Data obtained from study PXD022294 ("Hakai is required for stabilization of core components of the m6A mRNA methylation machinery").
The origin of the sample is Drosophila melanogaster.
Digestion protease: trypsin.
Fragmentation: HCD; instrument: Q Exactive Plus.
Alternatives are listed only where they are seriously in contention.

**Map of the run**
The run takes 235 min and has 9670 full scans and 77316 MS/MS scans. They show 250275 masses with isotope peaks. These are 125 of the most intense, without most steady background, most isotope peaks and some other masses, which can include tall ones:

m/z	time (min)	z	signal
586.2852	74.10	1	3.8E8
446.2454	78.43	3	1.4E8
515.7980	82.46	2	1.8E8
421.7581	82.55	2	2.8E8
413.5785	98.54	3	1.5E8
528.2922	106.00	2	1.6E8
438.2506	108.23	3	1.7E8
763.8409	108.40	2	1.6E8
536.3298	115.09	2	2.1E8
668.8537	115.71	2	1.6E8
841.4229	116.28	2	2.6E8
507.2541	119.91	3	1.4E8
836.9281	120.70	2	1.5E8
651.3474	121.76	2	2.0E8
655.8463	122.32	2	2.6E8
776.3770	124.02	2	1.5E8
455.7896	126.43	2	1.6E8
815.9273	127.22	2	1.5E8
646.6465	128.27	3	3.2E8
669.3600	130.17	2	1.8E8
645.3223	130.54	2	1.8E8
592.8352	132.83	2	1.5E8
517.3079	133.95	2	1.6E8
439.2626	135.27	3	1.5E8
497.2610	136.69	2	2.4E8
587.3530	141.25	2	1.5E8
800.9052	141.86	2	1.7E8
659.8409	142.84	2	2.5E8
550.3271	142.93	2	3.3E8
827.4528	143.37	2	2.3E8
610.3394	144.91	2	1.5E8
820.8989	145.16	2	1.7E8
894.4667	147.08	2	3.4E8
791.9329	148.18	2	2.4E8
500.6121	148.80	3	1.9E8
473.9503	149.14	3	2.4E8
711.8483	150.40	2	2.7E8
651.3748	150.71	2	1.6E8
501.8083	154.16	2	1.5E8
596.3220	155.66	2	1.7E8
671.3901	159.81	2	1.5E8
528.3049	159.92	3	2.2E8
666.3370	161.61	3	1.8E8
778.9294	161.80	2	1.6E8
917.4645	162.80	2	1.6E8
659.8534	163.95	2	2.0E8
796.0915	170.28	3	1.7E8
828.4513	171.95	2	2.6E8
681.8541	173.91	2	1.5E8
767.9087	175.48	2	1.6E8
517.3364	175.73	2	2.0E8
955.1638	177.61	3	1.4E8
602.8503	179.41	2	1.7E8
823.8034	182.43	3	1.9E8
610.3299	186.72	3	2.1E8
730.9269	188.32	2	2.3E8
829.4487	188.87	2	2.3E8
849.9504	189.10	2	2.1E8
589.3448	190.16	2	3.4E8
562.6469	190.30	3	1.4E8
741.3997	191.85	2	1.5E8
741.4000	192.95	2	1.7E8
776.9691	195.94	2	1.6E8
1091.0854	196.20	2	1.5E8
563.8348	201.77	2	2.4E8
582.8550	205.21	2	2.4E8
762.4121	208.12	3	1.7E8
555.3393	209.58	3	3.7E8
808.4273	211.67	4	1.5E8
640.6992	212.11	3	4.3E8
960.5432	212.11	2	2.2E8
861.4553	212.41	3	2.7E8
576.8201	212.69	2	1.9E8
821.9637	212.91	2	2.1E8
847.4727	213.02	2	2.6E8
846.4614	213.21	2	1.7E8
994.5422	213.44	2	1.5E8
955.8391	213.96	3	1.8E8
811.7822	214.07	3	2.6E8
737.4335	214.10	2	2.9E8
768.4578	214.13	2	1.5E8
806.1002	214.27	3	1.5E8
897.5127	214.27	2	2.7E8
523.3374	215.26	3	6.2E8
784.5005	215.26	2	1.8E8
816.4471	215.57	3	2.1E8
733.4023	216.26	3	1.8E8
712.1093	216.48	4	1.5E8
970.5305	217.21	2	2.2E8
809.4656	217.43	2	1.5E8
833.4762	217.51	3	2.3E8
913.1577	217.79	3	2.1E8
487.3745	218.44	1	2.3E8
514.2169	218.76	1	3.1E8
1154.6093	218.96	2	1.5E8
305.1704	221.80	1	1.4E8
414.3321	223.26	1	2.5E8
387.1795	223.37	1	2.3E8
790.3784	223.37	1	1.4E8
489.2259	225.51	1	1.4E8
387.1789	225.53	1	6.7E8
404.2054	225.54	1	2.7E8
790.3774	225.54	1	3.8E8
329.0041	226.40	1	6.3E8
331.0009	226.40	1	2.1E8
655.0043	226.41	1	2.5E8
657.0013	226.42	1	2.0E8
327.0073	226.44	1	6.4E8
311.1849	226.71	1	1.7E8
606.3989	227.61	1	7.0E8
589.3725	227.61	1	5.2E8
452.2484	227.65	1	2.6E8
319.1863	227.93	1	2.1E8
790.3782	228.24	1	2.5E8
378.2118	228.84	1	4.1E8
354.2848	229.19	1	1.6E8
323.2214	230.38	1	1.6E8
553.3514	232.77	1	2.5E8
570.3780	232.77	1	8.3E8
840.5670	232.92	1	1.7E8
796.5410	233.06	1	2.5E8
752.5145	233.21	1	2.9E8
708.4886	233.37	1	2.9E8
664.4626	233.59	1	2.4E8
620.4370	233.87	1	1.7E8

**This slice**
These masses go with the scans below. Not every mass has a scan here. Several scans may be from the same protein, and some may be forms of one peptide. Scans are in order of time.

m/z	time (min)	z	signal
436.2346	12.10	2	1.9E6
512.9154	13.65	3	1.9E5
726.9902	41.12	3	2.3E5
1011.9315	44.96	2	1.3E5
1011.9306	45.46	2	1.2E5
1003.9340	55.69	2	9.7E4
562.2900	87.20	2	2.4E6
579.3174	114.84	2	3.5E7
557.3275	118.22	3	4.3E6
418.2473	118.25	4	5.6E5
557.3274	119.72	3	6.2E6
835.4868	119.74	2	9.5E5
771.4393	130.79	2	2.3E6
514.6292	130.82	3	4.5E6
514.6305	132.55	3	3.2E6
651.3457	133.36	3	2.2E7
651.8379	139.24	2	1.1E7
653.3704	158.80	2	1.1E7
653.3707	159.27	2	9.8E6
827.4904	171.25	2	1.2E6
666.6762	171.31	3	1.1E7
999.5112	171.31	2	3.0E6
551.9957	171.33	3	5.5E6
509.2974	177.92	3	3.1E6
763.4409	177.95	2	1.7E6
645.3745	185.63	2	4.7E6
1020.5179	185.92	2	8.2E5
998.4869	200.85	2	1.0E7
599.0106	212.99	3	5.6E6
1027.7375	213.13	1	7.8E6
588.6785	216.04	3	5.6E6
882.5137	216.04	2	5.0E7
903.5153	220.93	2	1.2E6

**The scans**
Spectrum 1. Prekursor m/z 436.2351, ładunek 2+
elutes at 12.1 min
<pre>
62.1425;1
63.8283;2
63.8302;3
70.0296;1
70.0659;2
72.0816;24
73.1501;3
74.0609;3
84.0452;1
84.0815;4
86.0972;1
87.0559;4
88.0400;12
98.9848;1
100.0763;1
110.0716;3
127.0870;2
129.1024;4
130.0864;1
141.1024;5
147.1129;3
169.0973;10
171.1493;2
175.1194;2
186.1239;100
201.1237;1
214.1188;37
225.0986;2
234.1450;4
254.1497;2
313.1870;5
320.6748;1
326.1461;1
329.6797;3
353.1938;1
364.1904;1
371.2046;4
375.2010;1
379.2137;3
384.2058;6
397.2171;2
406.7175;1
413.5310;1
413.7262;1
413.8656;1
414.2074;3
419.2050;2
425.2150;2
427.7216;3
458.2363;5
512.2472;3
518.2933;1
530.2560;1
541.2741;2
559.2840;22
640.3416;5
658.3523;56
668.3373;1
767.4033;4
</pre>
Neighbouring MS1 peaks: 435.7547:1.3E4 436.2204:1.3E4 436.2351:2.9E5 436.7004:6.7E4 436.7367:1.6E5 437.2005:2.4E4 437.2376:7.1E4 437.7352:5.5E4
Putative peptide: NVVTSHSK (0.99)
Protein: Nuclear pore complex protein Nup205 (Nup205, Q8IQV9)
Peak assignments: imm V 72.0816, imm T 74.0609, imm K-NH3 84.0815, a1+ 87.0559, imm H 110.0716, y1-H2O+ 129.1024, y1-NH3+ 130.0864, y1+ 147.1129, a2+ 186.1239, int. VT 201.1237, b2+ 214.1188, int. SH 225.0986, y2+ 234.1450, b3+ 313.1870, y6-H2O++ 320.6748, int. TSH 326.1461, y6++ 329.6797, y3-H2O+ 353.1938, y3+ 371.2046, y7++ 379.2137, int. VTSH 425.2150, prec-NH3++ 427.7216, y4+ 458.2363, y5-H2O+ 541.2741, y5+ 559.2840, y6-H2O+ 640.3416, y6+ 658.3523

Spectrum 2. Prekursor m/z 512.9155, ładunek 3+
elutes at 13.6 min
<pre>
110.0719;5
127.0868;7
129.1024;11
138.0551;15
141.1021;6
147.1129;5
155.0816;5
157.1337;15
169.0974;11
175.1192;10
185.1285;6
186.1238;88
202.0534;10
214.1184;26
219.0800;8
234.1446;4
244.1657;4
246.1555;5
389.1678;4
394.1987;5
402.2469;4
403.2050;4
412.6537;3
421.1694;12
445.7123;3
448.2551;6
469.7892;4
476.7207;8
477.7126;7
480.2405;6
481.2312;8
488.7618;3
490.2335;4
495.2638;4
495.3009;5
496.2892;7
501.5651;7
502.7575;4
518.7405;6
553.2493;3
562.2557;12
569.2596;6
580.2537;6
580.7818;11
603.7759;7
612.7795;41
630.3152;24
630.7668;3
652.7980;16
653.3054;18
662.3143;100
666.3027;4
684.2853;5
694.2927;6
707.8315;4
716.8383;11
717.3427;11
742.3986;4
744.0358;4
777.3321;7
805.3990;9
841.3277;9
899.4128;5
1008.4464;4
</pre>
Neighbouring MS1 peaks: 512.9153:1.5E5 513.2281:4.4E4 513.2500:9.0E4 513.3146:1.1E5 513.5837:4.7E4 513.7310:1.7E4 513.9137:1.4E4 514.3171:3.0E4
Against scan 1, this peptide measures about 665.27 Da heavier. The peaks in common include scan 1's b2+, y1+ and y2+. Moved by the same mass, divided by the ion's charge: scan 1's y6++ to 662.3143 (y12++ here).
Putative peptide: NVVTSHSKDSM(ox)TSK (0.99)
Protein: Nuclear pore complex protein Nup205 (Nup205, Q8IQV9)
Peak assignments: imm H 110.0719, y1-H2O+ 129.1024, y1+ 147.1129, a2+ 186.1238, b2+ 214.1184, y2+ 234.1446, y9++ 518.7405, y10-H2O++ 553.2493, y10++ 562.2557, y5+ 569.2596, y11-CH4SO++ 580.7818, y11-H2O++ 603.7759, y11++ 612.7795, y12-CH4SO++ 630.3152, y12-H2O++ 653.3054, y12++ 662.3143, y6+ 684.2853, y8+ 899.4128

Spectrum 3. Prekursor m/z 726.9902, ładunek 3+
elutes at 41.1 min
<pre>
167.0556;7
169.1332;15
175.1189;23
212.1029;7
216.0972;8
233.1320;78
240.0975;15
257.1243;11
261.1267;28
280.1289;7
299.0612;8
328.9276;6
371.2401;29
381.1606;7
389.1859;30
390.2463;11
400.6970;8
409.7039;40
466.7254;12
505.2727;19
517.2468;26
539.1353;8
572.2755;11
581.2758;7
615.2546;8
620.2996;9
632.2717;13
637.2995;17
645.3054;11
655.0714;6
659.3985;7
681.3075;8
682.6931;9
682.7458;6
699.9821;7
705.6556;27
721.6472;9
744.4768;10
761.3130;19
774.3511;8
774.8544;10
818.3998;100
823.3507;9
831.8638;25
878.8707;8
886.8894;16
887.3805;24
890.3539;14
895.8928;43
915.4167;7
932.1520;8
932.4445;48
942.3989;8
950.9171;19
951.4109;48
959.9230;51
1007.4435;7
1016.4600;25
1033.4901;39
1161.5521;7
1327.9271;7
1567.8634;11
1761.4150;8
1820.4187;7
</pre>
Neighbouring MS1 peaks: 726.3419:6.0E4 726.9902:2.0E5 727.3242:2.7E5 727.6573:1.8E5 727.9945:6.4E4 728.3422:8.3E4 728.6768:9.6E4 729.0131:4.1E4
Putative peptide: M(ox)LQQDEEQQTNPTDDSKR (0.99)
Protein: Nuclear pore complex protein Nup205 (Nup205, Q8IQV9)
Peak assignments: y1+ 175.1189, int. NP 212.1029, int. TN 216.0972, a2+ 233.1320, int. QQ 257.1243, b2+ 261.1267, b3+ 389.1859, y3+ 390.2463, y7-H2O++ 400.6970, y7++ 409.7039, y8++ 466.7254, y4+ 505.2727, b4+ 517.2468, y10-H2O++ 572.2755, y10++ 581.2758, y5+ 620.2996, b5+ 632.2717, y11++ 645.3054, prec-CH4SO+++ 705.6556, b6+ 761.3130, y13++ 774.3511, y13++ isotope 774.8544, y7+ 818.3998, y14-NH3++ 823.3507, y14++ 831.8638, y15-H2O++ 886.8894, y15-NH3++ 887.3805, b7+ 890.3539, y15++ 895.8928, y8-NH3+ 915.4167, y8+ 932.4445, y16-H2O++ 950.9171, y16-NH3++ 951.4109, y16++ 959.9230, y17++ 1016.4600, y9+ 1033.4901, y10+ 1161.5521

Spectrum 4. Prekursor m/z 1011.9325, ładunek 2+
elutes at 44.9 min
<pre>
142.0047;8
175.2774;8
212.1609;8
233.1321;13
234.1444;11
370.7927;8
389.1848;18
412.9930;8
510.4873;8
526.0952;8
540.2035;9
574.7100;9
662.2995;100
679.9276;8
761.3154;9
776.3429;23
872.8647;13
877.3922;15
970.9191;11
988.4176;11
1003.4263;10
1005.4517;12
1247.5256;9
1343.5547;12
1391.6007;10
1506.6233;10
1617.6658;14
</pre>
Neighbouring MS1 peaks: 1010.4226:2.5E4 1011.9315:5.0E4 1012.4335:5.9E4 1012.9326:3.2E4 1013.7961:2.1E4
Compared with scan 3, this peptide measures about 156.10 Da lighter. Recurring here: scan 3's b3+ and b6+. Shifted by that mass: scan 3's y3+ to 234.1444 (y2+ here), y7+ to 662.2995 (y6+ here), y8+ to 776.3429 (y7+ here), y9+ to 877.3922 (y8+ here), y10+ to 1005.4517 (y9+ here).
Putative peptide: M(ox)LQQDEEQQTNPTDDSK (0.99)
Protein: Nuclear pore complex protein Nup205 (Nup205, Q8IQV9)
Peak assignments: a2+ 233.1321, y2+ 234.1444, b3+ 389.1848, y6+ 662.2995, b6+ 761.3154, y7+ 776.3429, y15-H2O++ 872.8647, y8+ 877.3922, y9-NH3+ 988.4176, prec-NH3++ 1003.4263, y9+ 1005.4517, b10+ 1247.5256, b11-H2O+ 1343.5547, y12+ 1391.6007, y13+ 1506.6233, y14-NH3+ 1617.6658

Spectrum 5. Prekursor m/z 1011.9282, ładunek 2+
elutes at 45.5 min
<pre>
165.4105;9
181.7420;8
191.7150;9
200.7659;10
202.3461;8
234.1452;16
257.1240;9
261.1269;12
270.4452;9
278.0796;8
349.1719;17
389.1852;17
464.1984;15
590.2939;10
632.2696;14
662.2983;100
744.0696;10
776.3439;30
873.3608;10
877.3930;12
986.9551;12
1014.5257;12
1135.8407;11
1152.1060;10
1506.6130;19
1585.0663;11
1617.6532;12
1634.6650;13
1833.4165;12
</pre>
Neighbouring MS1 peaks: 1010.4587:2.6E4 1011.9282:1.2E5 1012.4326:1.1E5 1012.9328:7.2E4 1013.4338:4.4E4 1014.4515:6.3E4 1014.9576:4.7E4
The same precursor as scan 4. The peaks in common include scan 4's b3+, y2+, y6+, y7+, y8+ and y13+.
Putative peptide: M(ox)LQQDEEQQTNPTDDSK (0.99)
Protein: Nuclear pore complex protein Nup205 (Nup205, Q8IQV9)
Peak assignments: y2+ 234.1452, int. QQ 257.1240, b2+ 261.1269, y3+ 349.1719, b3+ 389.1852, y4+ 464.1984, b5+ 632.2696, y6+ 662.2983, y7+ 776.3439, y15-NH3++ 873.3608, y8+ 877.3930, y13+ 1506.6130, y14-NH3+ 1617.6532, y14+ 1634.6650

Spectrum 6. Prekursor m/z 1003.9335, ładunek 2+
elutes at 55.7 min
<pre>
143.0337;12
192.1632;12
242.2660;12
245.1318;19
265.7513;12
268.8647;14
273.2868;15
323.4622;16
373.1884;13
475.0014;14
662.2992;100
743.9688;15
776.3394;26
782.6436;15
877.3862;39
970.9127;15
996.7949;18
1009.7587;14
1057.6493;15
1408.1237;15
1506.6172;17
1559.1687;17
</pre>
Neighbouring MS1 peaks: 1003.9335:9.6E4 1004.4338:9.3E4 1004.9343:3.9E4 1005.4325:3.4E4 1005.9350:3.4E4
Relative to scan 5, this peptide measures about 15.99 Da lighter. Recurring here: that scan's y6+, y7+, y8+ and y13+. Moved by the same mass: scan 5's b2+ to 245.1318, b3+ to 373.1884.
Putative peptide: MLQQDEEQQTNPTDDSK (0.90)
Protein: Nuclear pore complex protein Nup205 (Nup205, Q8IQV9)
Peak assignments: b2+ 245.1318, b3+ 373.1884, y6+ 662.2992, y7+ 776.3394, y8+ 877.3862, y13+ 1506.6172

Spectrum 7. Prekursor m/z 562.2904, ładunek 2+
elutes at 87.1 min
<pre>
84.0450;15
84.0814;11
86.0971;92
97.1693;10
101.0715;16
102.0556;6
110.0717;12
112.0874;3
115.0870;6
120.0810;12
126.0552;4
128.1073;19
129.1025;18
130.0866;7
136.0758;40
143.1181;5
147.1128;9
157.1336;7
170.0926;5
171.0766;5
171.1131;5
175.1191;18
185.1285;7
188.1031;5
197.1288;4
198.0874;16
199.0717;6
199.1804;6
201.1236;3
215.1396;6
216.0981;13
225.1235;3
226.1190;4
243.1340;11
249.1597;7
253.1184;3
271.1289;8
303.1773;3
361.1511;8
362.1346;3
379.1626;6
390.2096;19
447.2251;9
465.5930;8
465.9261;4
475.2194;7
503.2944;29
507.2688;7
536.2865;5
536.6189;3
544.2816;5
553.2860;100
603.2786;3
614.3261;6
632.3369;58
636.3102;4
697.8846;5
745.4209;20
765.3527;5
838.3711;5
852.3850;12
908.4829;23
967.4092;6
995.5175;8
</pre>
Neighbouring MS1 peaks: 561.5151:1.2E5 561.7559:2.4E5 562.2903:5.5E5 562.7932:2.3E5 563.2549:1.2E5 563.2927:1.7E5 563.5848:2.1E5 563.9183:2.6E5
Putative peptide: QSYIELSQR (0.99)
Protein: Nuclear pore complex protein Nup205 (Nup205, Q8IQV9)
Peak assignments: imm E-H2O 84.0450, imm L/I 86.0971, a1+ 101.0715, imm E 102.0556, imm R-NH3 112.0874, imm Y 136.0758, y1+ 175.1191, a2+ 188.1031, b2-H2O+ 198.0874, b2-NH3+ 199.0717, int. LS 201.1236, int. IE-CO 215.1396, b2+ 216.0981, int. IE-H2O 225.1235, int. IE 243.1340, y2+ 303.1773, b3-H2O+ 361.1511, b3-NH3+ 362.1346, b3+ 379.1626, y3+ 390.2096, b4-NH3+ 475.2194, y4+ 503.2944, prec-H2O++ 553.2860, b5-H2O+ 603.2786, y5-H2O+ 614.3261, y5+ 632.3369, y6+ 745.4209, y7+ 908.4829, y8+ 995.5175

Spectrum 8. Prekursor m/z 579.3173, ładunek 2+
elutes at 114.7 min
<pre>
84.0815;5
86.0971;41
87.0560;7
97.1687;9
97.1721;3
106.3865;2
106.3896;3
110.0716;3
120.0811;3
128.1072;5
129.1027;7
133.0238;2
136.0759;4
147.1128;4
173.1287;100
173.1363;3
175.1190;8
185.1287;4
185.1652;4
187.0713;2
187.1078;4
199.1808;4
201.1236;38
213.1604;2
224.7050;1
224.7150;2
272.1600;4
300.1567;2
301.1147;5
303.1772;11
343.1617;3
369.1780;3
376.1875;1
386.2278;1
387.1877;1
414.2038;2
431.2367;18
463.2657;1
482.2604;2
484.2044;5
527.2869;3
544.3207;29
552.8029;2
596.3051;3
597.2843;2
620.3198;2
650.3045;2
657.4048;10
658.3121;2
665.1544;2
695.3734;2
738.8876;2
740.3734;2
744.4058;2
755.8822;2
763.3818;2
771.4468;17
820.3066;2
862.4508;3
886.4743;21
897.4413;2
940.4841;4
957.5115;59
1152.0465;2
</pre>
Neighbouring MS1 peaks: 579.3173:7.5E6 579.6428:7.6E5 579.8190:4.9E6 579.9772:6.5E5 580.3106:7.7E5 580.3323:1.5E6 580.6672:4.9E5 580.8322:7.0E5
Putative peptide: SIADNLLQQR (0.99)
Protein: Nuclear pore complex protein Nup205 (Nup205, Q8IQV9)
Peak assignments: imm L/I 86.0971, imm N 87.0560, a2+ 173.1287, y1+ 175.1190, int. IA 185.1287, int. AD 187.0713, b2+ 201.1236, b3+ 272.1600, int. IAD 300.1567, int. ADN 301.1147, y2+ 303.1772, int. DNL 343.1617, b4-H2O+ 369.1780, y6++ 386.2278, b4+ 387.1877, y3+ 431.2367, b5-NH3+ 484.2044, y4+ 544.3207, b6-H2O+ 596.3051, b6-NH3+ 597.2843, y5+ 657.4048, y6+ 771.4468, y7+ 886.4743, y8-NH3+ 940.4841, y8+ 957.5115

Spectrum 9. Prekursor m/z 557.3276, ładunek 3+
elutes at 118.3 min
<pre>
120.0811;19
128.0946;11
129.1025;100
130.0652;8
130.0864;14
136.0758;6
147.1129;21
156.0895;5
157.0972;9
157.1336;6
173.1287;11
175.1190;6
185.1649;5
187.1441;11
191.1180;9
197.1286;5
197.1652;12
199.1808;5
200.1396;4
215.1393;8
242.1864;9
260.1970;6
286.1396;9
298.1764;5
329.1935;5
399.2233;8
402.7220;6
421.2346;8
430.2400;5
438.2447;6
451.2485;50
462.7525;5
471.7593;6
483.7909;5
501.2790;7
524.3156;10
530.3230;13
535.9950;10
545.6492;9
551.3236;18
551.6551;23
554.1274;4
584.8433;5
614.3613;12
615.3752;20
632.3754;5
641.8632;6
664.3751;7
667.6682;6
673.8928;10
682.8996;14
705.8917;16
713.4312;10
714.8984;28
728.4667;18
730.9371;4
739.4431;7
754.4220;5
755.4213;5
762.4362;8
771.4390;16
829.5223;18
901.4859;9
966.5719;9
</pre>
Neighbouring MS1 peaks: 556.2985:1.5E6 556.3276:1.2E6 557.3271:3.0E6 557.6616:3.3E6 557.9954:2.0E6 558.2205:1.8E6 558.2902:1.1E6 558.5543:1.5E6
Putative peptide: KLTTIM(ox)HTILNQLK (0.99)
Protein: Nuclear pore complex protein Nup205 (Nup205, Q8IQV9)
Peak assignments: y1-H2O+ 129.1025, y1-NH3+ 130.0864, y1+ 147.1129, b2+ 242.1864, y2+ 260.1970, b7++ 421.2346, b8-H2O++ 462.7525, b8++ 471.7593, y8++ 483.7909, prec-CH4SO+++ 535.9950, prec-H2O+++ 551.3236, prec-NH3+++ 551.6551, b10++ 584.8433, y11-CH4SO++ 632.3754, b11++ 641.8632, y11++ 664.3751, y12-CH4SO++ 682.8996, b12++ 705.8917, y12++ 714.8984, y6+ 728.4667, y13-CH4SO++ 739.4431, b13++ 762.4362, y13++ 771.4390, y7+ 829.5223, y8+ 966.5719

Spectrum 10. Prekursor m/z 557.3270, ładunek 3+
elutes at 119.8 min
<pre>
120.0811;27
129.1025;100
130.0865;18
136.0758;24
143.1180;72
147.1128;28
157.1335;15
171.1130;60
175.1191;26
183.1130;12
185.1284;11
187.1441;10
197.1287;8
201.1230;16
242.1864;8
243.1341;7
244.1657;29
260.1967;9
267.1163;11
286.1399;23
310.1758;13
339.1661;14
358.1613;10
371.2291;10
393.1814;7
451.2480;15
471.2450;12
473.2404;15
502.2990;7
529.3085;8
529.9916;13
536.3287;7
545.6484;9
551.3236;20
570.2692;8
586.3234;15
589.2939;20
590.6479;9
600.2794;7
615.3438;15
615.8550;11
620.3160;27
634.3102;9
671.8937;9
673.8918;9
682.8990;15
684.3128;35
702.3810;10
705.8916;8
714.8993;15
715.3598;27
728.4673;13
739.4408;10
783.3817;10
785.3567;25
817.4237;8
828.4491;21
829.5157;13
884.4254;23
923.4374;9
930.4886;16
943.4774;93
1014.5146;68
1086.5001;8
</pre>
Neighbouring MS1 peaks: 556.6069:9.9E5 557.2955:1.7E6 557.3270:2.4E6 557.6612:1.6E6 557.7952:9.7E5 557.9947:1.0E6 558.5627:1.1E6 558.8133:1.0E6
Same precursor as scan 9, but 2 min later. The peaks in common include that scan's b2+, b12++, y1+, y2+, y6+, y7+ and y12++.
Putative peptide: KLTTIM(ox)HTILNQLK (0.90)
Protein: Nuclear pore complex protein Nup205 (Nup205, Q8IQV9)
Peak assignments: y1-H2O+ 129.1025, y1-NH3+ 130.0865, y1+ 147.1128, b2+ 242.1864, y2+ 260.1967, y3-NH3+ 371.2291, y4+ 502.2990, prec-H2O+++ 551.3236, y12-CH4SO++ 682.8990, b12++ 705.8916, y12++ 714.8993, y6+ 728.4673, y7+ 829.5157

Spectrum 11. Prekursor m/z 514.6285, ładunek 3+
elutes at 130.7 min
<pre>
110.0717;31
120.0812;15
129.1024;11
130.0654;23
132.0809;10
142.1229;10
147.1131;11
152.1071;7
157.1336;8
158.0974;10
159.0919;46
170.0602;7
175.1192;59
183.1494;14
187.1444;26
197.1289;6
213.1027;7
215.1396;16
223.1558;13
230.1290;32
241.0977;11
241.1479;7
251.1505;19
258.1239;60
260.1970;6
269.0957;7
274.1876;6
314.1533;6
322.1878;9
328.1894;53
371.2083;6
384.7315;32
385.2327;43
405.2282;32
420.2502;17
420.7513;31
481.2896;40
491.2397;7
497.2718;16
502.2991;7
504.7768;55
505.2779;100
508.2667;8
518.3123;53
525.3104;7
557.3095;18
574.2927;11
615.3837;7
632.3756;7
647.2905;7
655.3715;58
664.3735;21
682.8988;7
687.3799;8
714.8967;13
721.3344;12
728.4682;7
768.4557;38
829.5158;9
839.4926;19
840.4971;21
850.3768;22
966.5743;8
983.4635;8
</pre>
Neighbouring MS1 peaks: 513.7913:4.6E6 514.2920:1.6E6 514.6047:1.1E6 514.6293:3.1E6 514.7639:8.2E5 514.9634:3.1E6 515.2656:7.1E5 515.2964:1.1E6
Relative to scan 10, this peptide measures about 128.10 Da lighter. The peaks in common include that scan's y1+, y2+, y4+, y6+, y7+ and y12++.
Putative peptide: LTTIM(ox)HTILNQLK (0.99)
Protein: Nuclear pore complex protein Nup205 (Nup205, Q8IQV9)
Peak assignments: imm H 110.0717, y1-H2O+ 129.1024, y1+ 147.1131, a2+ 187.1444, b2-H2O+ 197.1289, b2+ 215.1396, y2+ 260.1970, y4+ 502.2991, y9-CH4SO++ 525.3104, y9++ 557.3095, y5+ 615.3837, y11-CH4SO++ 632.3756, y11-H2O++ 655.3715, y11++ 664.3735, y12-CH4SO++ 682.8988, y12++ 714.8967, y6+ 728.4682, y7+ 829.5158, y8+ 966.5743
Likely co-fragmented peptide: WALHIMVR (2+), giving y1+ 175.1192, b2+ 258.1239, y2+ 274.1876, b3+ 371.2083, y3+ 405.2282, b4+ 508.2667, y4+ 518.3123, y6+ 768.4557, y7+ 839.4926

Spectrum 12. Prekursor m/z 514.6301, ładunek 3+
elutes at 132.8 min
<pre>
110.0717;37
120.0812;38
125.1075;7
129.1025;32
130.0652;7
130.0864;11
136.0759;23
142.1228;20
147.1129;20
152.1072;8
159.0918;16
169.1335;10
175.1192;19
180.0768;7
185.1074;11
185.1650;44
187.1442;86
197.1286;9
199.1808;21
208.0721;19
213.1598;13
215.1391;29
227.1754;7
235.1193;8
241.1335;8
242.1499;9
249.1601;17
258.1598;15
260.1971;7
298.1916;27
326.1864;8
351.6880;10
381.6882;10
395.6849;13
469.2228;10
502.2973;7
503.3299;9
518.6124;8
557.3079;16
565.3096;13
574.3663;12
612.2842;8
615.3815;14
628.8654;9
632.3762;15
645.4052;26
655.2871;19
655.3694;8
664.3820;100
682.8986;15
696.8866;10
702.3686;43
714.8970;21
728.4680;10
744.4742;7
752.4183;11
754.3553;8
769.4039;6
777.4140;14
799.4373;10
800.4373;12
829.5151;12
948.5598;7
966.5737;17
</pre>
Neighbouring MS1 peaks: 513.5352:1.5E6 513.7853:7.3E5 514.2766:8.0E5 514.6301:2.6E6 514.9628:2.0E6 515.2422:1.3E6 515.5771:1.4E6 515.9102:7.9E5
Same precursor as scan 11, but 2 min later. Recurring here: scan 11's y2+, y4+, y5+, y6+, y7+, y8+, y9++ and y12++.
Putative peptide: LTTIM(ox)HTILNQLK (0.99)
Protein: Nuclear pore complex protein Nup205 (Nup205, Q8IQV9)
Peak assignments: imm H 110.0717, y1-H2O+ 129.1025, y1-NH3+ 130.0864, y1+ 147.1129, a2+ 187.1442, b2-H2O+ 197.1286, b2+ 215.1391, y2+ 260.1971, y4+ 502.2973, y9++ 557.3079, y5+ 615.3815, y11-H2O++ 655.3694, y12-CH4SO++ 682.8986, y12++ 714.8970, y6+ 728.4680, y7+ 829.5151, y8-H2O+ 948.5598, y8+ 966.5737
Likely co-fragmented peptide: LVWVPHENQGFVAASIKR (4+), giving y1+ 175.1192, b2+ 213.1598, y4+ 503.3299, y5+ 574.3663, y6+ 645.4052, y7+ 744.4742

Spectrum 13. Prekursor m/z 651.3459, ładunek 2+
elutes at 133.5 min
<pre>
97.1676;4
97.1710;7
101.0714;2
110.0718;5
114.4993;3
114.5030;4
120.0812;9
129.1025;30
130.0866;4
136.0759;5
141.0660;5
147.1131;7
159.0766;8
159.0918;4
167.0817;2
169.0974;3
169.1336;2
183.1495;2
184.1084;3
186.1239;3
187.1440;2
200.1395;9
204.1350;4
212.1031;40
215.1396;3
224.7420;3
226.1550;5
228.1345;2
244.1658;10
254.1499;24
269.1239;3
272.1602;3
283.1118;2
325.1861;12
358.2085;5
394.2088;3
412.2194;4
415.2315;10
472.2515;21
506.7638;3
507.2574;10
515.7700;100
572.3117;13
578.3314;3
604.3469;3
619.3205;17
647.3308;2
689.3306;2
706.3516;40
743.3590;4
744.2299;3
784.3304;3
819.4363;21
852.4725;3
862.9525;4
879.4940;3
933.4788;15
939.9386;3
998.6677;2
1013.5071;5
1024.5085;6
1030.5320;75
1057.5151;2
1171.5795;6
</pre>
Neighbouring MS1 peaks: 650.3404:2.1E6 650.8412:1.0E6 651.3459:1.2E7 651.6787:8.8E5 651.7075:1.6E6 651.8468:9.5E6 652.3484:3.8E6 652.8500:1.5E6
Putative peptide: ASLPNISFGPNGK (0.99)
Protein: Nuclear pore complex protein Nup205 (Nup205, Q8IQV9)
Peak assignments: imm F 120.0812, y1-H2O+ 129.1025, y1-NH3+ 130.0866, b2-H2O+ 141.0660, y1+ 147.1131, b2+ 159.0766, int. PN-CO 184.1084, y2-H2O+ 186.1239, int. NI-CO 200.1395, y2+ 204.1350, int. PN 212.1031, int. NI 228.1345, a3+ 244.1658, b3-H2O+ 254.1499, int. GPN 269.1239, b3+ 272.1602, int. LPN 325.1861, int. SLPN 412.2194, y4+ 415.2315, y5+ 472.2515, y10-H2O++ 506.7638, y10-NH3++ 507.2574, y10++ 515.7700, y11++ 572.3117, b6-H2O+ 578.3314, y6+ 619.3205, y7-NH3+ 689.3306, y7+ 706.3516, y8+ 819.4363, y9+ 933.4788, y10-NH3+ 1013.5071, y10+ 1030.5320

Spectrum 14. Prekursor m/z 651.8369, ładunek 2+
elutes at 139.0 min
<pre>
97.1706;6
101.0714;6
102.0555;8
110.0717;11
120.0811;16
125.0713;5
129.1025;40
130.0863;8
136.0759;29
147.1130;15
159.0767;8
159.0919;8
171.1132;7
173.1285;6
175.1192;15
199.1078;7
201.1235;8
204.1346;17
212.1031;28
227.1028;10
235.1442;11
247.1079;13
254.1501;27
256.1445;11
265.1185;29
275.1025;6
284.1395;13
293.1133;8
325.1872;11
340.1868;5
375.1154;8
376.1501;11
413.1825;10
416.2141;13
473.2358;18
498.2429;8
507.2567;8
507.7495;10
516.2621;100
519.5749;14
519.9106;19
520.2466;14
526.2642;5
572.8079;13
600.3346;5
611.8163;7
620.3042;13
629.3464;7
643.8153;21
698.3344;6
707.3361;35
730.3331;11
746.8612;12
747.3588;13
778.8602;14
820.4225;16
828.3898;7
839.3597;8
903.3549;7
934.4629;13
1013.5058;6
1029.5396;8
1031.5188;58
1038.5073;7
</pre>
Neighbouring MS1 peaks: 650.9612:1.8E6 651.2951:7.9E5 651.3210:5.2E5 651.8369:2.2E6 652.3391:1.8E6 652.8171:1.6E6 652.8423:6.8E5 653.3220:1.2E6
Against scan 13, this peptide measures about 0.98 Da heavier. The peaks in common include scan 13's b2+, y1+ and y2+. Shifted by that mass: scan 13's y4+ to 416.2141, y5+ to 473.2358, y6+ to 620.3042, y7+ to 707.3361, y8+ to 820.4225.
Putative peptide: ASLPNISFGPN(deam)GK (0.98)
Protein: Nuclear pore complex protein Nup205 (Nup205, Q8IQV9)
Peak assignments: imm F 120.0811, y1-H2O+ 129.1025, y1-NH3+ 130.0863, y1+ 147.1130, b2+ 159.0767, int. SL-CO 173.1285, int. SL 201.1235, y2+ 204.1346, int. PN 212.1031, b3-H2O+ 254.1501, int. LPN 325.1872, y4+ 416.2141, y5+ 473.2358, y10-H2O++ 507.2567, y10-NH3++ 507.7495, y10++ 516.2621, y11++ 572.8079, y6+ 620.3042, y7+ 707.3361, y8+ 820.4225, y9+ 934.4629, y10-H2O+ 1013.5058, y10+ 1031.5188

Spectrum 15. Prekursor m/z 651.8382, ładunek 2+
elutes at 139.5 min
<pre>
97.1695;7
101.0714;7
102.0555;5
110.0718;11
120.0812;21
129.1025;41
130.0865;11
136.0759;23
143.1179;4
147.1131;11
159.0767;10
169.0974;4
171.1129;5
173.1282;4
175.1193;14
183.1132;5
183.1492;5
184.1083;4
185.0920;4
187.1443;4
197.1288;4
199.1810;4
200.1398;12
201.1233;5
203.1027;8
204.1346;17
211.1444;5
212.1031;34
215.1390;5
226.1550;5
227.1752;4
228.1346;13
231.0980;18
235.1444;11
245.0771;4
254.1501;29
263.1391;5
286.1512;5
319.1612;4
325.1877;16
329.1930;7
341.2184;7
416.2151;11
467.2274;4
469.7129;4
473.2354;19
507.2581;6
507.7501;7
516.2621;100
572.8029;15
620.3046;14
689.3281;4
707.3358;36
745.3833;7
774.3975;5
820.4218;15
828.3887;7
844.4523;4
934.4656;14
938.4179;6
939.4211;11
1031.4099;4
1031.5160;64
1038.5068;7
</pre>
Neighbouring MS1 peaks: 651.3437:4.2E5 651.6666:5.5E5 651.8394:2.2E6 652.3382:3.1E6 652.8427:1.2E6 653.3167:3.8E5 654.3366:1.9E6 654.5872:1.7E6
The same precursor as scan 14 and at about the same time. The peaks in common include scan 14's y5+, y6+, y7+, y8+, y9+, y10+, y10++ and y11++.
Putative peptide: ASLPNISFGPN(deam)GK (0.99)
Protein: Nuclear pore complex protein Nup205 (Nup205, Q8IQV9)
Peak assignments: imm F 120.0812, y1-H2O+ 129.1025, y1-NH3+ 130.0865, y1+ 147.1131, b2+ 159.0767, int. SL-CO 173.1282, int. SL-H2O 183.1132, int. LP-CO 183.1492, int. PN-CO 184.1083, int. NI-CO 200.1398, int. SL 201.1233, y2+ 204.1346, int. LP 211.1444, int. PN 212.1031, int. NI 228.1346, b3-H2O+ 254.1501, y3+ 319.1612, int. LPN 325.1877, y4+ 416.2151, y5+ 473.2354, y10-H2O++ 507.2581, y10-NH3++ 507.7501, y10++ 516.2621, y11++ 572.8029, y6+ 620.3046, y7-H2O+ 689.3281, y7+ 707.3358, y8+ 820.4218, y9+ 934.4656, y10+ 1031.5160

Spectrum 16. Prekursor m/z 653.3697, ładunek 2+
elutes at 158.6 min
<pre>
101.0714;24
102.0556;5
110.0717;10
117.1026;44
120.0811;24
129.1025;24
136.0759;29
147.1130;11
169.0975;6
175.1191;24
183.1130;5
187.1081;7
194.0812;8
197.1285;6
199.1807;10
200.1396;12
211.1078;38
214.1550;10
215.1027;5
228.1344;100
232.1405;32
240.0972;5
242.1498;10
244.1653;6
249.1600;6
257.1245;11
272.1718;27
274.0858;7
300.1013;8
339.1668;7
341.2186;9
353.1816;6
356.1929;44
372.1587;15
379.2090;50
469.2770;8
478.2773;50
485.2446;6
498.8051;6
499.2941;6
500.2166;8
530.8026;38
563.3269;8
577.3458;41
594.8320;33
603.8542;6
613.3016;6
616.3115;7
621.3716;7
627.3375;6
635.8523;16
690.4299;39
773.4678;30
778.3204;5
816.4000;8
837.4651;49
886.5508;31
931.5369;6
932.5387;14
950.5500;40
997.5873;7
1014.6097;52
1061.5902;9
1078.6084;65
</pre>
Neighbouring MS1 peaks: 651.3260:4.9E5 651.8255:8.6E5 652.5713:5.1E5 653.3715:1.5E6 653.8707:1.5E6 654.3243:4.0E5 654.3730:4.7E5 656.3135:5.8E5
Putative peptide: VQQLM(ox)IVVFGR (0.99)
Protein: Nuclear pore complex protein Nup205 (Nup205, Q8IQV9)
Peak assignments: imm Q 101.0714, imm F 120.0811, y1+ 175.1191, a2+ 200.1396, b2-NH3+ 211.1078, int. QL-CO 214.1550, b2+ 228.1344, y2+ 232.1405, int. QL 242.1498, int. QQ 257.1245, b3-NH3+ 339.1668, b3+ 356.1929, y3+ 379.2090, b4+ 469.2770, y4+ 478.2773, y5+ 577.3458, b5+ 616.3115, prec-CH4SO++ 621.3716, y6+ 690.4299, y7-CH4SO+ 773.4678, y7+ 837.4651, y8-CH4SO+ 886.5508, y8+ 950.5500, y9-CH4SO+ 1014.6097, y9-NH3+ 1061.5902, y9+ 1078.6084

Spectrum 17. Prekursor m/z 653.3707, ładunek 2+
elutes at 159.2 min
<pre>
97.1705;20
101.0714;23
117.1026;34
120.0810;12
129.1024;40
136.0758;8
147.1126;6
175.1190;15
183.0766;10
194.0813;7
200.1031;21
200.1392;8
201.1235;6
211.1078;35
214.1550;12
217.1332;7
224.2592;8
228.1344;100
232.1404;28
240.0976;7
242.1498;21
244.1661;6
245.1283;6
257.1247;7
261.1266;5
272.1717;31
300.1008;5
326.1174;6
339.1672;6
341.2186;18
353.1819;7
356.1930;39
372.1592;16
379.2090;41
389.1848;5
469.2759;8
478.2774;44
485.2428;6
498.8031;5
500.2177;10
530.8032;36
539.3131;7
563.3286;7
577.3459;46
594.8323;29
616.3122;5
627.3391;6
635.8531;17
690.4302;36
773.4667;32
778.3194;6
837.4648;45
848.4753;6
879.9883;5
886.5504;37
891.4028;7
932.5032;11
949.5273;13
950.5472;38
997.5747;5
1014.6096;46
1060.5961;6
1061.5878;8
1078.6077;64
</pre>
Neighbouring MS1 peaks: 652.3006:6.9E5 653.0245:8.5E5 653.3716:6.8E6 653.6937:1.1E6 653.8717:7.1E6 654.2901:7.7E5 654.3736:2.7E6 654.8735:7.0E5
The same precursor as scan 16. Recurring here: that scan's y2+, y3+, y4+, y5+, y6+, y7+, y8+ and y9+.
Putative peptide: VQQLM(ox)IVVFGR (0.99)
Protein: Nuclear pore complex protein Nup205 (Nup205, Q8IQV9)
Peak assignments: imm Q 101.0714, imm F 120.0810, y1+ 175.1190, a2+ 200.1392, b2-NH3+ 211.1078, int. QL-CO 214.1550, b2+ 228.1344, y2+ 232.1404, int. QL 242.1498, int. QQ 257.1247, int. LM(ox) 261.1266, b3-NH3+ 339.1672, b3+ 356.1930, y3+ 379.2090, int. QLM(ox) 389.1848, b4+ 469.2759, y4+ 478.2774, y5+ 577.3459, b5+ 616.3122, y6+ 690.4302, y7-CH4SO+ 773.4667, y7+ 837.4648, y8-CH4SO+ 886.5504, y8+ 950.5472, y9-CH4SO+ 1014.6096, y9-NH3+ 1061.5878, y9+ 1078.6077

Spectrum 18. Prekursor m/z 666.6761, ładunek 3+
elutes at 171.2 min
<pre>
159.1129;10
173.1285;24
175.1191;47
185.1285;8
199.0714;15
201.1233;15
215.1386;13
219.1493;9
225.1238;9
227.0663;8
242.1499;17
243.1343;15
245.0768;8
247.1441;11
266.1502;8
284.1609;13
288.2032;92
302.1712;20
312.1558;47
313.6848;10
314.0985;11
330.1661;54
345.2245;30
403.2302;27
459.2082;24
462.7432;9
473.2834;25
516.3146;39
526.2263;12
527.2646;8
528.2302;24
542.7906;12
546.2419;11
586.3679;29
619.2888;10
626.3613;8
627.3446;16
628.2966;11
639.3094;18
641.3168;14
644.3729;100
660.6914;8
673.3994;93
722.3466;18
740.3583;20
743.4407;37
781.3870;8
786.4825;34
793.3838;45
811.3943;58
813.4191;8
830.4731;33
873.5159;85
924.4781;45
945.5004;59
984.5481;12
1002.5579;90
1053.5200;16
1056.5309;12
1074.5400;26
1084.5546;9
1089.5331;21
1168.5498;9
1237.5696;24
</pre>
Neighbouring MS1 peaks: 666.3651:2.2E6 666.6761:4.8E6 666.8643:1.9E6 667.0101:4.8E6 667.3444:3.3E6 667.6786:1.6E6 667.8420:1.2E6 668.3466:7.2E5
Putative peptide: ASTHELTALEDSVQLDLR (0.99)
Protein: Nuclear pore complex protein Nup205 (Nup205, Q8IQV9)
Peak assignments: y1+ 175.1191, int. AL 185.1285, int. LT 215.1386, int. EL-H2O 225.1238, int. ED-H2O 227.0663, int. QL 242.1499, int. EL 243.1343, int. ED 245.0768, y2+ 288.2032, y5-H2O++ 313.6848, y3+ 403.2302, b9++ 462.7432, y4+ 516.3146, b5+ 526.2263, b10++ 527.2646, b12-H2O++ 619.2888, y5-H2O+ 626.3613, y5-NH3+ 627.3446, b12++ 628.2966, b6+ 639.3094, y5+ 644.3729, b7-H2O+ 722.3466, b7+ 740.3583, y6+ 743.4407, b8-H2O+ 793.3838, b8+ 811.3943, y7+ 830.4731, b9+ 924.4781, y8+ 945.5004, b10+ 1053.5200, y9-H2O+ 1056.5309, y9+ 1074.5400, b11+ 1168.5498, b12-H2O+ 1237.5696

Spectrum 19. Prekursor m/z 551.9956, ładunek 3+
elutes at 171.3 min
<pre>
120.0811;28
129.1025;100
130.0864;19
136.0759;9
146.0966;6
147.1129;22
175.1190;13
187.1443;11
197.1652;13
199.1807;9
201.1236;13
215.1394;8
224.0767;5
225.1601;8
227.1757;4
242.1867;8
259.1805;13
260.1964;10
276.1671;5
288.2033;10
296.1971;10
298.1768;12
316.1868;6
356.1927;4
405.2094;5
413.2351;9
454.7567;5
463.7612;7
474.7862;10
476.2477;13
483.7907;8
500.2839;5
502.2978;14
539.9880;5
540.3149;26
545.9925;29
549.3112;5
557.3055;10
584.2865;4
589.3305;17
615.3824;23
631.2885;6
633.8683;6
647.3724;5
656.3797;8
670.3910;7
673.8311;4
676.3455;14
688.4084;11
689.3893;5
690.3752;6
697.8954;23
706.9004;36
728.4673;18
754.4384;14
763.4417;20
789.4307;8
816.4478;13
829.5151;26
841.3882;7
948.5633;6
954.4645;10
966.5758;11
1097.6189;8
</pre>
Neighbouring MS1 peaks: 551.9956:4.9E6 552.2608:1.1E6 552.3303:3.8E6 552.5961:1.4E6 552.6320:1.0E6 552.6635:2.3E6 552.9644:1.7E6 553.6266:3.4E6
Relative to scan 10, the neutral mass is about 15.99 Da lighter. Recurring here: that scan's b2+, y1+, y2+, y4+, y6+ and y7+. Shifted by that mass, divided by the ion's charge: scan 10's b12++ to 697.8954, y12++ to 706.9004.
Putative peptide: KLTTIMHTILNQLK (0.99)
Protein: Nuclear pore complex protein Nup205 (Nup205, Q8IQV9)
Peak assignments: y1-H2O+ 129.1025, y1-NH3+ 130.0864, y1+ 147.1129, int. LT-CO 187.1443, int. IL-CO 199.1807, int. LT 215.1394, b2-NH3+ 225.1601, int. IL 227.1757, b2+ 242.1867, y2+ 260.1964, int. LTT-H2O 298.1768, int. LTT 316.1868, int. LNQ 356.1927, b7++ 413.2351, b8-H2O++ 454.7567, b8++ 463.7612, y8-H2O++ 474.7862, y8++ 483.7907, y4+ 502.2978, prec-H2O+++ 545.9925, y9++ 549.3112, y5+ 615.3824, b11++ 633.8683, y11-H2O++ 647.3724, y11++ 656.3797, b6-H2O+ 670.3910, b6+ 688.4084, b12-NH3++ 689.3893, b12++ 697.8954, y12++ 706.9004, y6+ 728.4673, b13++ 754.4384, y13++ 763.4417, y7+ 829.5151, y8-H2O+ 948.5633, y8+ 966.5758, y9+ 1097.6189

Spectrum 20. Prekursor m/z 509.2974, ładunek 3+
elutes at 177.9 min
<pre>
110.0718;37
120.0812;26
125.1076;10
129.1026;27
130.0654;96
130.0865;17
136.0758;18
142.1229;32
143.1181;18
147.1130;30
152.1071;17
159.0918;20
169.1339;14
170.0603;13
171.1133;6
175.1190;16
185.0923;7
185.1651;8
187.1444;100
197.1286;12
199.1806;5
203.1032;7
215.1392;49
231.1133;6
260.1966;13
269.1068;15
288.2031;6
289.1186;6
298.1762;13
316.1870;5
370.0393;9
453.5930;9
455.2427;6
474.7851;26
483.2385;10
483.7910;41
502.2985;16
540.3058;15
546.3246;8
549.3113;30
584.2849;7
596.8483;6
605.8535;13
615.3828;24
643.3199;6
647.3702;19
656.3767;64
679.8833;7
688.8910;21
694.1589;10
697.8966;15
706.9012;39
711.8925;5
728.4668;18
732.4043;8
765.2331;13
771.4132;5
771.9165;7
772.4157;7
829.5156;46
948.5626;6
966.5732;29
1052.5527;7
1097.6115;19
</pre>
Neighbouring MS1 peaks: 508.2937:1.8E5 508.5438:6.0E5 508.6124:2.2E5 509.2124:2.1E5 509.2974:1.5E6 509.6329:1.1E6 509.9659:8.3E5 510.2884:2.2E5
Against scan 11, the neutral mass is about 15.99 Da lighter. Shared peaks include that scan's b2+, y1+, y2+, y4+, y5+, y6+, y7+ and y8+. Shifted by that mass, divided by the ion's charge: scan 11's y9++ to 549.3113, y11++ to 656.3767, y12++ to 706.9012.
Putative peptide: LTTIMHTILNQLK (0.99)
Protein: Nuclear pore complex protein Nup205 (Nup205, Q8IQV9)
Peak assignments: imm H 110.0718, y1-H2O+ 129.1026, y1-NH3+ 130.0865, y1+ 147.1130, int. TT-H2O 185.0923, a2+ 187.1444, b2-H2O+ 197.1286, int. TT 203.1032, b2+ 215.1392, y2+ 260.1966, int. MH 269.1068, b3-H2O+ 298.1762, b3+ 316.1870, y8-H2O++ 474.7851, int. TIMH 483.2385, y8++ 483.7910, y4+ 502.2985, y9-H2O++ 540.3058, y9++ 549.3113, y10-H2O++ 596.8483, y10++ 605.8535, y5+ 615.3828, y11-H2O++ 647.3702, y11++ 656.3767, y12-H2O++ 697.8966, y12++ 706.9012, y6+ 728.4668, y7+ 829.5156, y8-H2O+ 948.5626, y8+ 966.5732, y9+ 1097.6115

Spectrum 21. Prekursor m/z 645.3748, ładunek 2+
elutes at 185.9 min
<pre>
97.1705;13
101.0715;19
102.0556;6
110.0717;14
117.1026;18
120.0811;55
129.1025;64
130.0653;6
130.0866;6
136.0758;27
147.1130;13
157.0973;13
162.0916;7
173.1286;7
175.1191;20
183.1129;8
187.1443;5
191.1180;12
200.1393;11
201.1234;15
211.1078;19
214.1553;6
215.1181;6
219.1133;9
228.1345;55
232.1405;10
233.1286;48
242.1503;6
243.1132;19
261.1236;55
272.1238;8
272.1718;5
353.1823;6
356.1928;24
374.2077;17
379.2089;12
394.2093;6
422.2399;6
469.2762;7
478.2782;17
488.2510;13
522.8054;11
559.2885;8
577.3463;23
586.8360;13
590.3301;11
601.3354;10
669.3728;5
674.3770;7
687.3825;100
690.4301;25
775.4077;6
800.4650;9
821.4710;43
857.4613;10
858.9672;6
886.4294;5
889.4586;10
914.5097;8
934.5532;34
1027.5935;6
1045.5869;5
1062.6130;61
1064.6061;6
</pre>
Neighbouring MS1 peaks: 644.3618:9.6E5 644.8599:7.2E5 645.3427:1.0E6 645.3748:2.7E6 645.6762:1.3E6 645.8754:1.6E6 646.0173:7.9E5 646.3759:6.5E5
Against scan 16, this peptide measures about 15.99 Da lighter. Recurring here: that scan's b3+, b4+, y1+, y2+, y3+, y4+, y5+ and y6+. Shifted by that mass: scan 16's y7+ to 821.4710, y8+ to 934.5532, y9+ to 1062.6130.
Putative peptide: VQQLMIVVFGR (0.99)
Protein: Nuclear pore complex protein Nup205 (Nup205, Q8IQV9)
Peak assignments: imm Q 101.0715, imm F 120.0811, y1+ 175.1191, a2+ 200.1393, b2-NH3+ 211.1078, b2+ 228.1345, y2+ 232.1405, b3+ 356.1928, y3+ 379.2089, b4+ 469.2762, y4+ 478.2782, y5+ 577.3463, y6+ 690.4301, y7+ 821.4710, y8+ 934.5532, y9-NH3+ 1045.5869, y9+ 1062.6130

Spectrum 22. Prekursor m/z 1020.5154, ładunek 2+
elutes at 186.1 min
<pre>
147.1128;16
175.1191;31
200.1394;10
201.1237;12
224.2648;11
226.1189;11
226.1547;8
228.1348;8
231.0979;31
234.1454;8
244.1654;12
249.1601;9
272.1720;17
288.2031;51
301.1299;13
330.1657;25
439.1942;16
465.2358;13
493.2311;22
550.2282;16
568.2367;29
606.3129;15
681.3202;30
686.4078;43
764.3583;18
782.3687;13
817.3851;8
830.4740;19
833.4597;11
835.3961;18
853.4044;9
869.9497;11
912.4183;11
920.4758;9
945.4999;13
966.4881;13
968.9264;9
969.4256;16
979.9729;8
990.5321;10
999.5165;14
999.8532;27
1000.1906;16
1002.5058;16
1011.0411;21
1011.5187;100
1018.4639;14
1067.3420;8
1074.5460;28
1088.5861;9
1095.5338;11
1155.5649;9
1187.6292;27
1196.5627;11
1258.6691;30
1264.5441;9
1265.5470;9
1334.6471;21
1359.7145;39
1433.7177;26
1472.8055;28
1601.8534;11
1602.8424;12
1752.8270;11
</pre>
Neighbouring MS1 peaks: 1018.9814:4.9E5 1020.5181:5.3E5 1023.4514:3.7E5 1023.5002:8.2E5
Compared with scan 18, the neutral mass is about 42.01 Da heavier. Shared peaks include that scan's y1+, y2+, y7+, y8+ and y9+. Moved by the same mass: scan 18's b5+ to 568.2367, b6+ to 681.3202, b7+ to 782.3687, b8+ to 853.4044, b9+ to 966.4881.
Putative peptide: (ac)-ASTHELTALEDSVQLDLR (0.75)
Protein: Nuclear pore complex protein Nup205 (Nup205, Q8IQV9), if the peptide is right
Peak assignments: y1+ 175.1191, int. VQ-CO 200.1394, int. VQ 228.1348, y2+ 288.2031, b4+ 439.1942, b5-H2O+ 550.2282, b5+ 568.2367, b6+ 681.3202, b7-H2O+ 764.3583, b7+ 782.3687, y7+ 830.4740, b8-H2O+ 835.3961, b8+ 853.4044, y15++ 869.9497, y16++ 920.4758, y8+ 945.4999, b9+ 966.4881, prec-H2O++ 1011.5187, y9+ 1074.5460, b10+ 1095.5338, y10+ 1187.6292, y11+ 1258.6691, y12+ 1359.7145, y13+ 1472.8055, y14+ 1601.8534, b16+ 1752.8270

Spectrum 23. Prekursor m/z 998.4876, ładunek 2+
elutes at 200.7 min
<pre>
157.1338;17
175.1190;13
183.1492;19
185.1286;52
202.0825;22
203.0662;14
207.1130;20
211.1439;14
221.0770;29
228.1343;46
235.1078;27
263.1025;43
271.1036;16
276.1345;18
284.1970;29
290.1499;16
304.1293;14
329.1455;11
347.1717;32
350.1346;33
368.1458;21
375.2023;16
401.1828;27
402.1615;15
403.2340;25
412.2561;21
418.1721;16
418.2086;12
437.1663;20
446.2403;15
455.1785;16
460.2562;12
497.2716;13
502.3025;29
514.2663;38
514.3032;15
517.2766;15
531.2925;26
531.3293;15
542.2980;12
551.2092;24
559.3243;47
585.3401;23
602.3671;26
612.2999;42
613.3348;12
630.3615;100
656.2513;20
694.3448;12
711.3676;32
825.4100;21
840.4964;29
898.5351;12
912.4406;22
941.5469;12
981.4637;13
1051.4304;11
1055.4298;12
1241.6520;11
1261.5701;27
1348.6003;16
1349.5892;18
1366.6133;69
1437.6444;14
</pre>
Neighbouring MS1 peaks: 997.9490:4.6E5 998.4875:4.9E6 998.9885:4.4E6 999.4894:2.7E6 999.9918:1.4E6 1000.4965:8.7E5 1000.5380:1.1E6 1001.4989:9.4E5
Putative peptide: ALVQFAPITANDVNSSFDS (0.99)
Protein: Nuclear pore complex protein Nup205 (Nup205, Q8IQV9)
Peak assignments: a2+ 157.1338, int. PI-CO 183.1492, b2+ 185.1286, int. NS 202.0825, y2-H2O+ 203.0662, int. SF-CO 207.1130, int. PI 211.1439, y2+ 221.0770, int. VQ 228.1343, int. SF 235.1078, int. FD 263.1025, int. QF 276.1345, b3+ 284.1970, int. NDV 329.1455, int. QFA 347.1717, y3-H2O+ 350.1346, y3+ 368.1458, int. VQF 375.2023, int. TAND 402.1615, b4+ 412.2561, y4-H2O+ 437.1663, int. VQFA 446.2403, y4+ 455.1785, int. PITAN 497.2716, a5+ 531.3293, b5-NH3+ 542.2980, b5+ 559.3243, a6+ 602.3671, int. PITAND 612.2999, b6-NH3+ 613.3348, b6+ 630.3615, y6+ 656.2513, b8+ 840.4964, b9+ 941.5469, y10+ 1055.4298, b12+ 1241.6520, y13-H2O+ 1348.6003, y13-NH3+ 1349.5892, y13+ 1366.6133, y14+ 1437.6444

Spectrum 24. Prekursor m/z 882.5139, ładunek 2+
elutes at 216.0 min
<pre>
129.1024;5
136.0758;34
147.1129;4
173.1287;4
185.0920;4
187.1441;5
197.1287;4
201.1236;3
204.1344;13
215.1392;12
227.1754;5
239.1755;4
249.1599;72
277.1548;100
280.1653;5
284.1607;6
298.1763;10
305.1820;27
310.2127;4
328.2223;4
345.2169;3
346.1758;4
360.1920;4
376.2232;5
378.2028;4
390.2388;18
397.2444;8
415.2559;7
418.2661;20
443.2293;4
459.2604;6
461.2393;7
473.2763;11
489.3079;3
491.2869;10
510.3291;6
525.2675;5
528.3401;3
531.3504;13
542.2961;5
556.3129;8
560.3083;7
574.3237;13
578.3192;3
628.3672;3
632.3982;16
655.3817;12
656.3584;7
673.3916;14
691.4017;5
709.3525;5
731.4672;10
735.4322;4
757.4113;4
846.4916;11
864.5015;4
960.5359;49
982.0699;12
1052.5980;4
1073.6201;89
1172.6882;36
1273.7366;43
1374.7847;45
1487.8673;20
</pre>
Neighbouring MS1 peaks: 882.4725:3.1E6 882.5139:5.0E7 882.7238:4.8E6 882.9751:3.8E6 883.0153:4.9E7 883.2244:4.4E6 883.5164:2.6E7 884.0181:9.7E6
Putative peptide: YLLTTVINDVTLLTGK (0.99)
Protein: Nuclear pore complex protein Nup205 (Nup205, Q8IQV9)
Peak assignments: y1-H2O+ 129.1024, imm Y 136.0758, y1+ 147.1129, int. TV-CO 173.1287, int. LT-CO 187.1441, int. LT-H2O 197.1287, int. TV 201.1236, y2+ 204.1344, int. LT 215.1392, int. LL 227.1754, a2+ 249.1599, b2+ 277.1548, y3+ 305.1820, int. LLT-H2O 310.2127, int. LLT 328.2223, b3+ 390.2388, int. LTTV 415.2559, y4+ 418.2661, b4-H2O+ 473.2763, b4+ 491.2869, y5+ 531.3504, b5-H2O+ 574.3237, y12-H2O++ 628.3672, y6+ 632.3982, b6-H2O+ 673.3916, b6+ 691.4017, y7+ 731.4672, y14-H2O++ 735.4322, y8+ 846.4916, y9+ 960.5359, y10+ 1073.6201, y11+ 1172.6882, y12+ 1273.7366, y13+ 1374.7847, y14+ 1487.8673

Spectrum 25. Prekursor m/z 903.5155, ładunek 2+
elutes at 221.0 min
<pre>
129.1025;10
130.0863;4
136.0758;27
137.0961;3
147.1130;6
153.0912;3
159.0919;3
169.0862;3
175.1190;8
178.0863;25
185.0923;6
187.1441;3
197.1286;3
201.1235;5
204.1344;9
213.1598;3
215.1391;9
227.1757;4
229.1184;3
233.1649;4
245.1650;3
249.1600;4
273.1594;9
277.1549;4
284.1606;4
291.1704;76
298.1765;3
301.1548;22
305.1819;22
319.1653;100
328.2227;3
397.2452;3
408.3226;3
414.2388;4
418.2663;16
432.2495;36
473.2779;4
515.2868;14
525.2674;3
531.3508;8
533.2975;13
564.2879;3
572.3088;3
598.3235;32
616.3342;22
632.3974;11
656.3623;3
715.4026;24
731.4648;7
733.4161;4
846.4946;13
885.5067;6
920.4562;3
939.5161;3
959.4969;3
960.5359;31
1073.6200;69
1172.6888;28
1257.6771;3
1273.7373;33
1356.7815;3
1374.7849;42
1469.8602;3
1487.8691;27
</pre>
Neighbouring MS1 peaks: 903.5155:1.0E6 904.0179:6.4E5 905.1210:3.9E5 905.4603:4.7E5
Against scan 24, the neutral mass is about 42.00 Da heavier. The peaks in common include scan 24's y5+, y6+, y7+, y10+, y11+, y12+, y13+ and y14+. Moved by the same mass: that scan's b2+ to 319.1653, b3+ to 432.2495, b4+ to 533.2975, b6+ to 733.4161.
Putative peptide: (ac)-YLLTTVINDVTLLTGK (0.75)
Protein: Nuclear pore complex protein Nup205 (Nup205, Q8IQV9), if the peptide is right
Peak assignments: y1-H2O+ 129.1025, y1-NH3+ 130.0863, imm Y 136.0758, y1+ 147.1130, a1+ 178.0863, int. LT-CO 187.1441, int. LT-H2O 197.1286, int. TV 201.1235, y2+ 204.1344, int. VI 213.1598, int. LT 215.1391, int. LL 227.1757, a2+ 291.1704, b2-H2O+ 301.1548, y3+ 305.1819, b2+ 319.1653, int. LLT 328.2227, b3-H2O+ 414.2388, y4+ 418.2663, b3+ 432.2495, b4-H2O+ 515.2868, y5+ 531.3508, b4+ 533.2975, b5-H2O+ 616.3342, y6+ 632.3974, b6-H2O+ 715.4026, y7+ 731.4648, b6+ 733.4161, b7+ 846.4946, b8+ 960.5359, y10+ 1073.6200, y11+ 1172.6888, b11-H2O+ 1257.6771, y12+ 1273.7373, y13-H2O+ 1356.7815, y13+ 1374.7849, y14-H2O+ 1469.8602, y14+ 1487.8691

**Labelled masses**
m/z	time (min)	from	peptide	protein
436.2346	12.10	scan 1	NVVTSHSK	Nup205
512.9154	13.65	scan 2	NVVTSHSKDSM(ox)TSK	Nup205
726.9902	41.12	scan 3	M(ox)LQQDEEQQTNPTDDSKR	Nup205
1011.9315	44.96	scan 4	M(ox)LQQDEEQQTNPTDDSK	Nup205
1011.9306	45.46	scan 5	M(ox)LQQDEEQQTNPTDDSK	Nup205
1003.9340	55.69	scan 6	MLQQDEEQQTNPTDDSK	Nup205
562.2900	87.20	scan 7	QSYIELSQR	Nup205
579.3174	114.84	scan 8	SIADNLLQQR	Nup205
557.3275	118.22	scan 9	KLTTIM(ox)HTILNQLK	Nup205
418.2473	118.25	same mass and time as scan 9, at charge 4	KLTTIM(ox)HTILNQLK	Nup205
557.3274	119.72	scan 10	KLTTIM(ox)HTILNQLK	Nup205
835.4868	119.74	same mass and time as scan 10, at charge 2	KLTTIM(ox)HTILNQLK	Nup205
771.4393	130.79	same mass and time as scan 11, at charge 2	LTTIM(ox)HTILNQLK	Nup205
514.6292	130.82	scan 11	LTTIM(ox)HTILNQLK	Nup205
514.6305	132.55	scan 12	LTTIM(ox)HTILNQLK	Nup205
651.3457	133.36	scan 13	ASLPNISFGPNGK	Nup205
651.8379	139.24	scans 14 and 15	ASLPNISFGPN(deam)GK	Nup205
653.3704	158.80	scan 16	VQQLM(ox)IVVFGR	Nup205
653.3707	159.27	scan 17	VQQLM(ox)IVVFGR	Nup205
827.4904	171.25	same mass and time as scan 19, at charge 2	KLTTIMHTILNQLK	Nup205
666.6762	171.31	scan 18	ASTHELTALEDSVQLDLR	Nup205
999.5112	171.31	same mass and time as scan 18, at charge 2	ASTHELTALEDSVQLDLR	Nup205
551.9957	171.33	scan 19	KLTTIMHTILNQLK	Nup205
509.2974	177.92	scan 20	LTTIMHTILNQLK	Nup205
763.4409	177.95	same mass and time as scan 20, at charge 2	LTTIMHTILNQLK	Nup205
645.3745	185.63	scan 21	VQQLMIVVFGR	Nup205
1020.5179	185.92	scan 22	(ac)-ASTHELTALEDSVQLDLR (uncertain)	Nup205, if the peptide is right
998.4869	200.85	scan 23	ALVQFAPITANDVNSSFDS	Nup205
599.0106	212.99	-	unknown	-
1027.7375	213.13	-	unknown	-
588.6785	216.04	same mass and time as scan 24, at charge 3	YLLTTVINDVTLLTGK	Nup205
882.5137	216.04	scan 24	YLLTTVINDVTLLTGK	Nup205
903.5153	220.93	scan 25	(ac)-YLLTTVINDVTLLTGK (uncertain)	Nup205, if the peptide is right

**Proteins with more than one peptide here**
- Scans 1, 2, 3, 4, 5, 6, 7, 8, 9, 10, 11, 12, 13, 14, 15, 16, 17, 18, 19, 20, 21, 23 and 24: 13 peptides of Nuclear pore complex protein Nup205 (Nup205, Q8IQV9). These scans cover residues 1795-1812, 1818-1828, 1839-1856, 1875-1904, 1909-1922, 1933-1964 and 2072-2090 of its 2090 residues. Scans 22 and 25 may belong here too.